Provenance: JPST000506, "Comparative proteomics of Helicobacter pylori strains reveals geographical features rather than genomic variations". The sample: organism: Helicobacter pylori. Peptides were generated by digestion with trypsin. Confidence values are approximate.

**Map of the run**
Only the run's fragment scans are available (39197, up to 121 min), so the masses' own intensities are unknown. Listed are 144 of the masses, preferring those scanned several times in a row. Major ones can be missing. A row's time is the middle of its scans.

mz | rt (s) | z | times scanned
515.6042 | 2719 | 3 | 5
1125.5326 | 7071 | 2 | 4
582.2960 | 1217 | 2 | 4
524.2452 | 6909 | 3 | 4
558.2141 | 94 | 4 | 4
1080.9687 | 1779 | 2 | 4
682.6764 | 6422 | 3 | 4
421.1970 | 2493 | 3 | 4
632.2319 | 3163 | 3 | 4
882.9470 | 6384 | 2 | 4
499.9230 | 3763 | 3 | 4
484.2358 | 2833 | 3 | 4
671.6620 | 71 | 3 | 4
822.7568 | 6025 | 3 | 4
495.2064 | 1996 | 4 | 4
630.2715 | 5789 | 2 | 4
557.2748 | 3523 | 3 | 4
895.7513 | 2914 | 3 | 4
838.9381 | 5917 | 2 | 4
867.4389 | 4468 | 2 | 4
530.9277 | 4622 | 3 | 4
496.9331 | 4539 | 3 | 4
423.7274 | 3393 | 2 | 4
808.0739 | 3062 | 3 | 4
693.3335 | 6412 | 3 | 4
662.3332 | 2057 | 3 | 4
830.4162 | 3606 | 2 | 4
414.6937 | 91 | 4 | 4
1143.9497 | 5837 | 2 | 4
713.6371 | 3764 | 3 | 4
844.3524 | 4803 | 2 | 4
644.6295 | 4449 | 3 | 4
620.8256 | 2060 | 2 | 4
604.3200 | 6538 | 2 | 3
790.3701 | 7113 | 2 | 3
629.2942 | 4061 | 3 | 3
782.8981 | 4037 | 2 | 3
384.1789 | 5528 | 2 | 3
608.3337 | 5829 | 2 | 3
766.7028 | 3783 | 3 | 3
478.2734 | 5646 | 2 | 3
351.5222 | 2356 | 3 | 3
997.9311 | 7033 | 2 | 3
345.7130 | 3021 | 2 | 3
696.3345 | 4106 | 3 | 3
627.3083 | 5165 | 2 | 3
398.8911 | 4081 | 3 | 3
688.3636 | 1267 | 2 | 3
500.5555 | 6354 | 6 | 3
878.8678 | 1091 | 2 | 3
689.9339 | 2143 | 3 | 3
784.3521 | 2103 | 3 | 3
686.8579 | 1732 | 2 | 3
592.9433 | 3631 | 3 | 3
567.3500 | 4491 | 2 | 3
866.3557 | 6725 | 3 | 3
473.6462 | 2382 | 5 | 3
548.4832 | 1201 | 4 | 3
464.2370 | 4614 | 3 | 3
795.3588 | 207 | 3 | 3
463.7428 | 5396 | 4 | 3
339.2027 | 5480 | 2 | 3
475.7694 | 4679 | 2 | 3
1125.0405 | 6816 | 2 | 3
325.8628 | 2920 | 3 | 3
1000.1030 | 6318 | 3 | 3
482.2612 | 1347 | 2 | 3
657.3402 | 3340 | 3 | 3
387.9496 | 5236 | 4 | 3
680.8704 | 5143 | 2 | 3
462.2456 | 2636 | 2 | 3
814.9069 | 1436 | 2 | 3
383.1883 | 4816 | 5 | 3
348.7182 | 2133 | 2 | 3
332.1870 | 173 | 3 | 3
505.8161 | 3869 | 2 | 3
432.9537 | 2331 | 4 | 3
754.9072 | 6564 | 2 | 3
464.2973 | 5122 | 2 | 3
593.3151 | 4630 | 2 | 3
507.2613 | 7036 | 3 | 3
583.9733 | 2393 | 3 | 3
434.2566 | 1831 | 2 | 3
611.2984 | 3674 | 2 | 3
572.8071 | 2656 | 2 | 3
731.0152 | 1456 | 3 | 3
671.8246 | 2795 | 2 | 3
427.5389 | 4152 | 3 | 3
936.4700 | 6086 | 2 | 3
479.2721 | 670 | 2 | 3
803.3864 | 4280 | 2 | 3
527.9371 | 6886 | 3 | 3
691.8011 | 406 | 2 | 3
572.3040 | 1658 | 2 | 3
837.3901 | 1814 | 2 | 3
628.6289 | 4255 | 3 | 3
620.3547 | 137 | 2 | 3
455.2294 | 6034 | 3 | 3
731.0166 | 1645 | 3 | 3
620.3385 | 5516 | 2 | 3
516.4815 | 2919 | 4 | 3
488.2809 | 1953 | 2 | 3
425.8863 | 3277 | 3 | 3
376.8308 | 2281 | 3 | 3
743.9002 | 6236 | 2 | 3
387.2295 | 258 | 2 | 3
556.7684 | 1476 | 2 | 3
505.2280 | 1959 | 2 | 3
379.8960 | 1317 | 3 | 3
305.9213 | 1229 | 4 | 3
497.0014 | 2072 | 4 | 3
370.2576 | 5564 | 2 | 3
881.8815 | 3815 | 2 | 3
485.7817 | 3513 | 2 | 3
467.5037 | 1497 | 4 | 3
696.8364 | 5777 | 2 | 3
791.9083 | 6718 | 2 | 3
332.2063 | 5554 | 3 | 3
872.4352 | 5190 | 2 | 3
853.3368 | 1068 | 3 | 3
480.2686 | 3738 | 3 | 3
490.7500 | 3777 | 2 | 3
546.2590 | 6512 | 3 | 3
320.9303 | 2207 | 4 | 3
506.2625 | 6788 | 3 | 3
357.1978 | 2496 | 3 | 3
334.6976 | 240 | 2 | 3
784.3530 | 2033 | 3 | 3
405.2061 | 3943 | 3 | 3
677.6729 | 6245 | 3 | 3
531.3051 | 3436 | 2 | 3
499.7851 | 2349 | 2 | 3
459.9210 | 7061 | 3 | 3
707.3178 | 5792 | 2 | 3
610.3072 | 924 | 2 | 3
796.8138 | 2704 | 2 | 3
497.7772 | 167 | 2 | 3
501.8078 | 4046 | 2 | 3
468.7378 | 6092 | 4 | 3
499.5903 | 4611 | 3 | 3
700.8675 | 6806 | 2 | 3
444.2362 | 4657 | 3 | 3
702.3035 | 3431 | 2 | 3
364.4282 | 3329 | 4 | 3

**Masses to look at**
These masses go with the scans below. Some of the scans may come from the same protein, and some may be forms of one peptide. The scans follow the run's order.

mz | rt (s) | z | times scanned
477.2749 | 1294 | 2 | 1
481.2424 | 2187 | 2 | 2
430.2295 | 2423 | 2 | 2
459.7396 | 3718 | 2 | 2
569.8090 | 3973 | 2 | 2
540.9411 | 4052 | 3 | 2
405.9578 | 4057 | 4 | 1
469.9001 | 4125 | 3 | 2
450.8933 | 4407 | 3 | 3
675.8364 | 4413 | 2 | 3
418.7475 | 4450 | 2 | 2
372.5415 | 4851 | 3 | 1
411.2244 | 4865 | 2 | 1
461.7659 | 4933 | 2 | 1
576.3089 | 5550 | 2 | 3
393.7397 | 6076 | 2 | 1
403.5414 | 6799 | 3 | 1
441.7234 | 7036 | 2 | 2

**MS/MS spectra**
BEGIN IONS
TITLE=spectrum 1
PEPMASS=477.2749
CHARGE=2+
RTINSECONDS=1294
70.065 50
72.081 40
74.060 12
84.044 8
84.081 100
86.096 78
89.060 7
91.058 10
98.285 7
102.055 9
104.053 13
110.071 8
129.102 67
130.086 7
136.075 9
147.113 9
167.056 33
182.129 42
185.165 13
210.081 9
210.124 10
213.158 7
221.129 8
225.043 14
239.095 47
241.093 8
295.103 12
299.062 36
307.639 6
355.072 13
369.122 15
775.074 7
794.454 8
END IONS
Best candidate: none found

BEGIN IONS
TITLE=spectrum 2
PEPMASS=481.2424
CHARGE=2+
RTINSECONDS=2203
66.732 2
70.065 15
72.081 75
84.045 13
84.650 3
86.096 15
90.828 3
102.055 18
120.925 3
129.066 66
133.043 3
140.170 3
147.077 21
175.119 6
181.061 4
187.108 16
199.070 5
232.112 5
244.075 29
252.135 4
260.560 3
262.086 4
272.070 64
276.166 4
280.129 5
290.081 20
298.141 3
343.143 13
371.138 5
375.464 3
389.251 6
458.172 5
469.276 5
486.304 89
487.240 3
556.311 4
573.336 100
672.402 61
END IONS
Best candidate: EC[Carbamidomethyl]VSPITR (confidence 55%); else EC[Carbamidomethyl]VSPLTR (confidence 45%)
Mass alone cannot separate the I and L versions.
Marked peaks under the best match:
mz,ion
175.119,y1
276.166,y2
389.251,y3
486.304,y4
573.336,y5
672.402,y6
290.081,b2
469.276,y4-NH3
556.311,y5-NH3
272.070,b2-H2O
371.138,b3-H2O
458.172,b4-H2O
102.055,a1
262.086,a2
187.108,internal VS
70.065,immonium P
72.081,immonium V
84.045,immonium E-H2O
86.096,immonium L/I
133.043,immonium C(cam)

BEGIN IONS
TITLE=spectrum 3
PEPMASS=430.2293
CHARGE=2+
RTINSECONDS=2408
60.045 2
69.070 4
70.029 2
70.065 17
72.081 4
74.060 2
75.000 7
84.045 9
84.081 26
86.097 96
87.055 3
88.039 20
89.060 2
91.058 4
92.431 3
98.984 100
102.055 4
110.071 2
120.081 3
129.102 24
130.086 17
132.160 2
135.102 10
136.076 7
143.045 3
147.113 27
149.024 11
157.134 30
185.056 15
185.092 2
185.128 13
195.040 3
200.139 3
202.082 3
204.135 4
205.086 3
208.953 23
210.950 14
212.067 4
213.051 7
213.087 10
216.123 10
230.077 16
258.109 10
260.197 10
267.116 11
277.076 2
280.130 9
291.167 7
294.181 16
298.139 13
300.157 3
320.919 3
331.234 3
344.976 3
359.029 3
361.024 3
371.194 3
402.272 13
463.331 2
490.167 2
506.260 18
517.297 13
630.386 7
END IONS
Best candidate: DNIDAAIK (confidence 99%)
Marked peaks:
mz,ion
147.113,y1
260.197,y2
331.234,y3
402.272,y4
517.297,y5
630.386,y6
230.077,b2
129.102,y1-H2O
130.086,y1-NH3
212.067,b2-H2O
213.051,b2-NH3
88.039,a1
202.082,a2
258.109,internal DAA
300.157,internal IDA
371.194,internal IDAA
84.081,immonium K-NH3
86.097,immonium L/I
87.055,immonium N

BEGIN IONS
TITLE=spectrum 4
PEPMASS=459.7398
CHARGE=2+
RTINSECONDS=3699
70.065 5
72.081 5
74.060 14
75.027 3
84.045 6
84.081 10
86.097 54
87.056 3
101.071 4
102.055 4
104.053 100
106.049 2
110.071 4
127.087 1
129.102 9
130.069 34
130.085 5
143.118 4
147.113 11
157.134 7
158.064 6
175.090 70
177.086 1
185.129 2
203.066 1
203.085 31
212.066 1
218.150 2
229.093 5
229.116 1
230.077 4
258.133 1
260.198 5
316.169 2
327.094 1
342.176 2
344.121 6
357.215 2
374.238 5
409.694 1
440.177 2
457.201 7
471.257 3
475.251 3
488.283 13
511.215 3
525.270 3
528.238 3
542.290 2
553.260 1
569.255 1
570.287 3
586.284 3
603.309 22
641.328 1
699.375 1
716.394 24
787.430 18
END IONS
Best candidate: MALDNNLK (confidence 99%)
Marked peaks:
mz,ion
147.113,y1
260.198,y2
374.238,y3
488.283,y4
603.309,y5
716.394,y6
787.430,y7
203.085,b2
316.169,b3
129.102,y1-H2O
130.085,y1-NH3
357.215,y3-NH3
471.257,y4-NH3
586.284,y5-NH3
175.090,a2
157.134,internal AL-CO
185.129,internal AL
229.093,internal NN
229.116,internal LD
230.077,internal DN
342.176,internal NNL
344.121,internal DNN
457.201,internal LDNN
84.081,immonium K-NH3
86.097,immonium L/I
87.056,immonium N
104.053,immonium M

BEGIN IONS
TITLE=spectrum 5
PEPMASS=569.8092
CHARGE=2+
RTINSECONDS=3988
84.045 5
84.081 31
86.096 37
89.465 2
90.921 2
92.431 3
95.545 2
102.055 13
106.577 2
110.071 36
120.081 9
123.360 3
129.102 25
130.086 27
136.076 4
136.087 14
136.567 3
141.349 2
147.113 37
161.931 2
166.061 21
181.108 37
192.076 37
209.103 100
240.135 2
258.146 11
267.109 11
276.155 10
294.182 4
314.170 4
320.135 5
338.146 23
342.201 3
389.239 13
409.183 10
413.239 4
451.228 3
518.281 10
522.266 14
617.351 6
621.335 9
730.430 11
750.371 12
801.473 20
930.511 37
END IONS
Best candidate: unknown

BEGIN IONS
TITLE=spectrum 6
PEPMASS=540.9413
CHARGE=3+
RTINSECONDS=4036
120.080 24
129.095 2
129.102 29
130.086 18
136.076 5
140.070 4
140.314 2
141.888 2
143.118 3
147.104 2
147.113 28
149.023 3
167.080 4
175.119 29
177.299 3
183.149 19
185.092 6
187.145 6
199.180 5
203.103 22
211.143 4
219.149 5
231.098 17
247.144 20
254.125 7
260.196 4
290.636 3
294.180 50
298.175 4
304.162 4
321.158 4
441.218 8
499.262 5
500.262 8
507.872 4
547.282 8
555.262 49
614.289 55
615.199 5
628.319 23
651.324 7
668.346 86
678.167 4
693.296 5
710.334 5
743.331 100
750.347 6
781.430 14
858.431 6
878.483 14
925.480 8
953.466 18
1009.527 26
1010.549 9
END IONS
Best candidate: NRIDDEPILNHER (confidence 99%)
Marked peaks:
mz,ion
175.119,y1
304.162,y2
441.218,y3
555.262,y4
668.346,y5
781.430,y6
878.483,y7
499.262,b4
614.289,b5
743.331,b6
953.466,b8
651.324,y5-NH3
254.125,b2-NH3
183.149,internal PI-CO
211.143,internal PI

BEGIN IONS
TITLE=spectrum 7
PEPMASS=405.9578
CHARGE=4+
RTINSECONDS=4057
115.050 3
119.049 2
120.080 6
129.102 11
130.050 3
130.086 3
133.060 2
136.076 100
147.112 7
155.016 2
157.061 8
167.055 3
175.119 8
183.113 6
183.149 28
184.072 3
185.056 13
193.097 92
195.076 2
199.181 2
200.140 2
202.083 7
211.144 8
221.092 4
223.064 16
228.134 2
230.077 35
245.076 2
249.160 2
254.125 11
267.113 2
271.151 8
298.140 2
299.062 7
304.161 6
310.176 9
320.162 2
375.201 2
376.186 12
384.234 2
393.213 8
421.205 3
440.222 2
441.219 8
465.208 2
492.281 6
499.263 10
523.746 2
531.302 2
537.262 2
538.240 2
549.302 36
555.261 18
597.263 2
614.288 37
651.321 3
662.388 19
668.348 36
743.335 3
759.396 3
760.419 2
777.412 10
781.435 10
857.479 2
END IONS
The same neutral mass as scan 6, at another charge and at about the same time. Shared peaks include scan 6's b5, b6, y1, y2, y3, y4, y5 and y6.
Best candidate: NRIDDEPILNHER (confidence 99%)
Marked peaks:
mz,ion
175.119,y1
304.161,y2
441.219,y3
555.261,y4
668.348,y5
781.435,y6
271.151,b2
384.234,b3
499.263,b4
614.288,b5
743.335,b6
538.240,y4-NH3
651.321,y5-NH3
254.125,b2-NH3
597.263,b5-NH3

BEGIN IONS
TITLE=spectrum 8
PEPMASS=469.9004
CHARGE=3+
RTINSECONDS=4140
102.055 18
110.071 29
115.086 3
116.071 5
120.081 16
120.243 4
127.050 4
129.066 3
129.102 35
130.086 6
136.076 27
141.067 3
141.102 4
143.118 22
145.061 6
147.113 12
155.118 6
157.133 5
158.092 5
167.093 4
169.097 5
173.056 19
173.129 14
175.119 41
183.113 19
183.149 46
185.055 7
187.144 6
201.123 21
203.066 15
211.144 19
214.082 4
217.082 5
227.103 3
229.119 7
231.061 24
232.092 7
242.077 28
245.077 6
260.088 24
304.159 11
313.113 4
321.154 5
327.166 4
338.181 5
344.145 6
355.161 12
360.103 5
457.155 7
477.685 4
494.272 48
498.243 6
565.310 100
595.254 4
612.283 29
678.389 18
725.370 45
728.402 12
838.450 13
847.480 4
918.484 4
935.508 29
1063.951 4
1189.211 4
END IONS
Best candidate: IDDEPILNH[Carbamidomethyl]ER (confidence 75%)
Marked peaks:
mz,ion
175.119,y1
304.159,y2
498.243,y3
612.283,y4
725.370,y5
838.450,y6
935.508,y7
229.119,b2
344.145,b3
158.092,y1-NH3
595.254,y4-NH3
918.484,y7-NH3
201.123,a2
360.103,internal DDE
457.155,internal DDEP
102.055,immonium E
110.071,immonium H

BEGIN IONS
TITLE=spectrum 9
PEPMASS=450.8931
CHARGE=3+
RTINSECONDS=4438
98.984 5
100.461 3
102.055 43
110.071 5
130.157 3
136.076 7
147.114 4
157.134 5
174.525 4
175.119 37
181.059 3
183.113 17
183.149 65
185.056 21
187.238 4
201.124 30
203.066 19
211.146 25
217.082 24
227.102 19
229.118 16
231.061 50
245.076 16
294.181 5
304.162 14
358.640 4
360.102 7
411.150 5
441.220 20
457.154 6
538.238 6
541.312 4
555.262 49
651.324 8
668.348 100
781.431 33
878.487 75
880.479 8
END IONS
Against scan 6, this peptide measures about 270.14 Da lighter. The peaks in common include scan 6's y1, y2, y3, y4, y5, y6 and y7. Shifted by that mass: that scan's b4 to 229.118 (b2 here).
Best candidate: IDDEPILNHER (confidence 99%)
Marked peaks:
mz,ion
175.119,y1
304.162,y2
441.220,y3
555.262,y4
668.348,y5
781.431,y6
878.487,y7
229.118,b2
538.238,y4-NH3
651.324,y5-NH3
201.124,a2
183.149,internal PI-CO
203.066,internal DD-CO
211.146,internal PI
217.082,internal DE-CO
227.102,internal EP
231.061,internal DD
245.076,internal DE
360.102,internal DDE
457.154,internal DDEP
102.055,immonium E
110.071,immonium H

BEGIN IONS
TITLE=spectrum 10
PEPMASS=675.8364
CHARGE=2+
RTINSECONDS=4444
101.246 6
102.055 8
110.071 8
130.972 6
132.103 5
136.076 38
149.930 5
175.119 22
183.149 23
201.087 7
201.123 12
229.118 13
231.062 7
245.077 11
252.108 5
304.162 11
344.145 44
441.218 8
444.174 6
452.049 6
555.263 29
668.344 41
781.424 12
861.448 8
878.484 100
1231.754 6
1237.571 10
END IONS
The same neutral mass as scan 9, in a different charge state and at about the same time. Recurring here: that scan's b2, y1, y2, y3, y4, y5, y6 and y7.
Best candidate: IDDEPILNHER (confidence 99%)
Marked peaks:
mz,ion
175.119,y1
304.162,y2
441.218,y3
555.263,y4
668.344,y5
781.424,y6
878.484,y7
1237.571,y10
229.118,b2
344.145,b3
861.448,y7-NH3
201.123,a2
231.062,internal DD
245.077,internal DE
252.108,internal NH
102.055,immonium E
110.071,immonium H

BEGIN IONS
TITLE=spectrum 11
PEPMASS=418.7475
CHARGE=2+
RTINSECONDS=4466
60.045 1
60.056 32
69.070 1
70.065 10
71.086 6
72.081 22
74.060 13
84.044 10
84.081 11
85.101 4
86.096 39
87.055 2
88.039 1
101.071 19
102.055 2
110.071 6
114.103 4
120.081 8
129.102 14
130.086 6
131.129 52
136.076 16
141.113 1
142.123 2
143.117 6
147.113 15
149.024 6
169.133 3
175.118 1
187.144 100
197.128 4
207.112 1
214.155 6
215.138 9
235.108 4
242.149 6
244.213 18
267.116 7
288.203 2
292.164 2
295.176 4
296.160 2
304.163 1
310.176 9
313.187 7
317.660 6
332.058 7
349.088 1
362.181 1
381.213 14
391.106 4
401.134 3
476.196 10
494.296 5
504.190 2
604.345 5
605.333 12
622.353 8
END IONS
Best candidate: TIQIAYK (confidence 99%)
Marked peaks:
mz,ion
147.113,y1
310.176,y2
381.213,y3
494.296,y4
622.353,y5
215.138,b2
129.102,y1-H2O
130.086,y1-NH3
292.164,y2-H2O
605.333,y5-NH3
197.128,b2-H2O
74.060,a1
187.144,a2
207.112,internal AY-CO
214.155,internal IQ-CO
235.108,internal AY
242.149,internal IQ
313.187,internal QIA
84.044,immonium Q-NH3
84.081,immonium K-NH3
86.096,immonium L/I
101.071,immonium Q
136.076,immonium Y

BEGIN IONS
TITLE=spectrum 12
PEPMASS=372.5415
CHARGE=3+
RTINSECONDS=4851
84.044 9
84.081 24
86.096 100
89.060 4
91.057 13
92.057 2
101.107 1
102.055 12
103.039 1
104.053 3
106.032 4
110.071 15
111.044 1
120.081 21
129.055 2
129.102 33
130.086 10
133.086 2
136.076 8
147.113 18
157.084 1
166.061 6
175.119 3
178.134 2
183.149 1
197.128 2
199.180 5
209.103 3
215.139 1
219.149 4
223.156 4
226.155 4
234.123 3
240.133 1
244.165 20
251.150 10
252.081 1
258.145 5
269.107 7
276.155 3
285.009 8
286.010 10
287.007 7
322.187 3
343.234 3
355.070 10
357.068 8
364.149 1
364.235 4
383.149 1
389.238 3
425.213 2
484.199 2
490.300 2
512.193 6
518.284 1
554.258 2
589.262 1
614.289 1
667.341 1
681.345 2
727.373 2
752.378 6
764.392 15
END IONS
Best candidate: LLHAYELEK (confidence 98%)
Marked peaks:
mz,ion
147.113,y1
276.155,y2
389.238,y3
518.284,y4
681.345,y5
752.378,y6
364.235,b3
727.373,b6
129.102,y1-H2O
130.086,y1-NH3
258.145,y2-H2O
199.180,a2
322.187,internal LHA
364.149,internal AYE
84.044,immonium E-H2O
84.081,immonium K-NH3
86.096,immonium L/I
101.107,immonium K
102.055,immonium E
110.071,immonium H
136.076,immonium Y

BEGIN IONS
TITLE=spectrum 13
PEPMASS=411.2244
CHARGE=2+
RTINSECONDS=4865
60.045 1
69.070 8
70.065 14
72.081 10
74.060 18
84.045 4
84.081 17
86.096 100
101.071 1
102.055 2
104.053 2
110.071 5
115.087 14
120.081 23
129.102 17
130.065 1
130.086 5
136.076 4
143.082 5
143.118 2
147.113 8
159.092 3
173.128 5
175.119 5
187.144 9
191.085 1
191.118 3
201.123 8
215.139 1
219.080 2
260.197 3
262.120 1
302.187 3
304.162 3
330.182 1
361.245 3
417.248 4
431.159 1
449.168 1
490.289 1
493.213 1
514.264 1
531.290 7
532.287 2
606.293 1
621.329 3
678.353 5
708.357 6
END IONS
Best candidate: ISMETLK (confidence 99%)
Marked peaks:
mz,ion
147.113,y1
260.197,y2
361.245,y3
490.289,y4
621.329,y5
708.357,y6
201.123,b2
129.102,y1-H2O
130.086,y1-NH3
173.128,a2
187.144,internal TL-CO
191.085,internal SM-CO
215.139,internal TL
219.080,internal SM
449.168,internal SMET
60.045,immonium S
74.060,immonium T
84.045,immonium E-H2O
84.081,immonium K-NH3
86.096,immonium L/I
102.055,immonium E
104.053,immonium M

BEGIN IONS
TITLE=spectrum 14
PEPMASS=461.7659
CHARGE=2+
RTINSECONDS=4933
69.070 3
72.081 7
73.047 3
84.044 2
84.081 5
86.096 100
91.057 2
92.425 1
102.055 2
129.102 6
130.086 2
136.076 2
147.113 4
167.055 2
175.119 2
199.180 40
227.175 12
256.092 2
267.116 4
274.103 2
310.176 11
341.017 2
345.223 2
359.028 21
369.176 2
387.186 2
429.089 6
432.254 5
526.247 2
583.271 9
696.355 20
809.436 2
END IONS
Best candidate: IIIGSEYK (confidence 99%)
Marked peaks:
mz,ion
147.113,y1
310.176,y2
526.247,y4
583.271,y5
696.355,y6
809.436,y7
227.175,b2
129.102,y1-H2O
130.086,y1-NH3
199.180,a2
256.092,internal GSE-H2O
274.103,internal GSE
387.186,internal IGSE
84.044,immonium E-H2O
84.081,immonium K-NH3
86.096,immonium L/I
102.055,immonium E
136.076,immonium Y

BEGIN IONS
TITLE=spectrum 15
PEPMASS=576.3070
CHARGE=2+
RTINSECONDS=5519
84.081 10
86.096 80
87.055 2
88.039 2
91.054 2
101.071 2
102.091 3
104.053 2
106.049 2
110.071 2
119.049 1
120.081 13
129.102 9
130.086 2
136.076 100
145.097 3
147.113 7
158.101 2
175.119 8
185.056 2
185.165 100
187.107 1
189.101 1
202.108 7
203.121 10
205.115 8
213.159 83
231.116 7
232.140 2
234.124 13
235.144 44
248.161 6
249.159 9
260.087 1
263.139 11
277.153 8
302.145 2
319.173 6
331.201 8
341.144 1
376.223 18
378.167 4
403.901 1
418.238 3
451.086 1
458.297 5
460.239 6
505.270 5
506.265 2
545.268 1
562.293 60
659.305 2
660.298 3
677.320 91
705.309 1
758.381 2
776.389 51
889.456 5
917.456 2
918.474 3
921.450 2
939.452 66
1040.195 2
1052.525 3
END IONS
Best candidate: VLYVDGSVSGR (confidence 99%)
Marked peaks:
mz,ion
175.119,y1
232.140,y2
319.173,y3
418.238,y4
505.270,y5
562.293,y6
677.320,y7
776.389,y8
939.452,y9
213.159,b2
376.223,b3
302.145,y3-NH3
545.268,y6-NH3
659.305,y7-H2O
660.298,y7-NH3
758.381,y8-H2O
185.165,a2
187.107,internal SV
235.144,internal YV-CO
249.159,internal LY-CO
260.087,internal DGS
263.139,internal YV
277.153,internal LY
378.167,internal YVD
86.096,immonium L/I
88.039,immonium D
136.076,immonium Y

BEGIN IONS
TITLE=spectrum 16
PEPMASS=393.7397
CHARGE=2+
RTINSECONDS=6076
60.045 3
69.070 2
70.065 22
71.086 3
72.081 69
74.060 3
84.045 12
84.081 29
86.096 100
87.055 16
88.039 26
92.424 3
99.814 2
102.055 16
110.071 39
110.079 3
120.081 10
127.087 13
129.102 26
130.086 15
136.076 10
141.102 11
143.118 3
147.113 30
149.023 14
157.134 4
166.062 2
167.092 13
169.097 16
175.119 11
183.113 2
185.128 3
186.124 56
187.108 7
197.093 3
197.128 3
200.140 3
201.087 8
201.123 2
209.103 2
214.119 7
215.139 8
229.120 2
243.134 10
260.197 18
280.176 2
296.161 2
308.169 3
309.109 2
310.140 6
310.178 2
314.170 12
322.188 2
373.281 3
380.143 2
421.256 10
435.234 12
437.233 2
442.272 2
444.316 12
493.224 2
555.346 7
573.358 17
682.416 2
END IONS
Best candidate: NVEALLK (confidence 80%)
Marked peaks:
mz,ion
147.113,y1
260.197,y2
373.281,y3
444.316,y4
573.358,y5
214.119,b2
129.102,y1-H2O
130.086,y1-NH3
555.346,y5-H2O
197.093,b2-NH3
87.055,a1
186.124,a2
157.134,internal AL-CO
185.128,internal AL
201.087,internal EA
201.123,internal VE-CO
229.120,internal VE
296.161,internal EAL-H2O
314.170,internal EAL
72.081,immonium V
84.045,immonium E-H2O
84.081,immonium K-NH3
86.096,immonium L/I
102.055,immonium E

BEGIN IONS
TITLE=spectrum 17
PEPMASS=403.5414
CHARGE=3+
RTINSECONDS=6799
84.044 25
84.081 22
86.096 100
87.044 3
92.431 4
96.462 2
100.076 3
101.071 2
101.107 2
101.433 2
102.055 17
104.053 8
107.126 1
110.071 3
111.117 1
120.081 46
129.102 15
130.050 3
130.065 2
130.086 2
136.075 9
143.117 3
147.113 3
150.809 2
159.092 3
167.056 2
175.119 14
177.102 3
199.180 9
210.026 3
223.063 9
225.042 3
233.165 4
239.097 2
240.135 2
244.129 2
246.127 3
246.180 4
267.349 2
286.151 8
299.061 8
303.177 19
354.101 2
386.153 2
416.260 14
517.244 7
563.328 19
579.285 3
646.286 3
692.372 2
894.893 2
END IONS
Best candidate: KDC[Carbamidomethyl]LEFIQR (confidence 99%)
Marked peaks:
mz,ion
175.119,y1
303.177,y2
416.260,y3
563.328,y4
692.372,y5
244.129,b2
517.244,b4
646.286,b5
286.151,y2-NH3
386.153,b3-H2O
101.107,a1
84.044,immonium E-H2O
84.081,immonium K-NH3
86.096,immonium L/I
101.071,immonium Q
102.055,immonium E
120.081,immonium F

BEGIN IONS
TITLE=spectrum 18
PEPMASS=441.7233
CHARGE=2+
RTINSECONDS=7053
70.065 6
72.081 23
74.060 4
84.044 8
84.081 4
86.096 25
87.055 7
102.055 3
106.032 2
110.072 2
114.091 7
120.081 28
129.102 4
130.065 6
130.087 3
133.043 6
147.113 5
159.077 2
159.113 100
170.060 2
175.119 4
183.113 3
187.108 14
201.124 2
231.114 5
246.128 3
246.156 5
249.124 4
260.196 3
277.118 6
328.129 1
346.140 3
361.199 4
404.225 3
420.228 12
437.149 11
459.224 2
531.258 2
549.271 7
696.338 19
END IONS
Best candidate: SVFEC[Carbamidomethyl]LK (confidence 99%)
Marked peaks:
mz,ion
147.113,y1
260.196,y2
420.228,y3
549.271,y4
696.338,y5
187.108,b2
129.102,y1-H2O
130.087,y1-NH3
531.258,y4-H2O
159.113,a2
249.124,internal FE-CO
277.118,internal FE
437.149,internal FEC[Carbamidomethyl]
72.081,immonium V
84.044,immonium E-H2O
84.081,immonium K-NH3
86.096,immonium L/I
102.055,immonium E
120.081,immonium F
133.043,immonium C(cam)

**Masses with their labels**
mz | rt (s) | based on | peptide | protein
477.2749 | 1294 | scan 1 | unknown | -
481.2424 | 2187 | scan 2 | EC[Carbamidomethyl]VSPITR (I or L uncertain) | 5'-nucleotidase, lipoprotein e(P4) family (A0ABD7CDB6)
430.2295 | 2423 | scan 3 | DNIDAAIK | HP_0162 (or a close relative)
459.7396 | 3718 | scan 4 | MALDNNLK | 5'-nucleotidase, lipoprotein e(P4) family (A0ABD7CDB6)
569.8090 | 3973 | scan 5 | unknown | -
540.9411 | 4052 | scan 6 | NRIDDEPILNHER | porG
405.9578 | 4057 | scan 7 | NRIDDEPILNHER | porG
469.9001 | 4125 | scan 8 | IDDEPILNH[Carbamidomethyl]ER (uncertain) | porG, if the peptide is right
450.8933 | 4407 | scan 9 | IDDEPILNHER | porG
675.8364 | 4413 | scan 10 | IDDEPILNHER | porG
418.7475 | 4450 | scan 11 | TIQIAYK | Energy transducer TonB (A0AAE7P672)
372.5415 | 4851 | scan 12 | LLHAYELEK | Periplasmic protein (A0ABD7CBX8)
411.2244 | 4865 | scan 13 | ISMETLK | porG
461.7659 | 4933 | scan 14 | IIIGSEYK | Energy transducer TonB (A0AAE7P672)
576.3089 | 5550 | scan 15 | VLYVDGSVSGR | Uncharacterized protein (A0A1V3BLI8)
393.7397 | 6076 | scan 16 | NVEALLK (uncertain) | Periplasmic protein (A0ABD7CBX8), if the peptide is right
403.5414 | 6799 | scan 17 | KDC[Carbamidomethyl]LEFIQR | Helix-turn-helix domain-containing protein (A0AB74KMC7)
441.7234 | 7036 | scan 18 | SVFEC[Carbamidomethyl]LK | HP_0162 (or a close relative)

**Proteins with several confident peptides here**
- Scans 2 and 4: 2 peptides of 5'-nucleotidase, lipoprotein e(P4) family (HGK51_06145, A0ABD7CDB6). These scans cover residues 23-30 and 54-61 of its 245 residues.
- Scans 3 and 18: 2 peptides of Probable transcriptional regulatory protein HP_0162 (HP_0162, O24970). These scans cover residues 62-69 and 135-141 of its 240 residues. Each could also come from a close relative.
- Scans 6, 7, 9, 10 and 13: 3 peptides of Pyruvate flavodoxin oxidoreductase subunit gamma (porG, A0A1Q4N5G2). These scans cover residues 51-63 and 124-130 of its 186 residues. Scan 8 may belong here too.
- Scans 11 and 14: 2 peptides of Energy transducer TonB (HG562_03990, A0AAE7P672). These scans cover residues 271-278 and 287-293 of its 315 residues.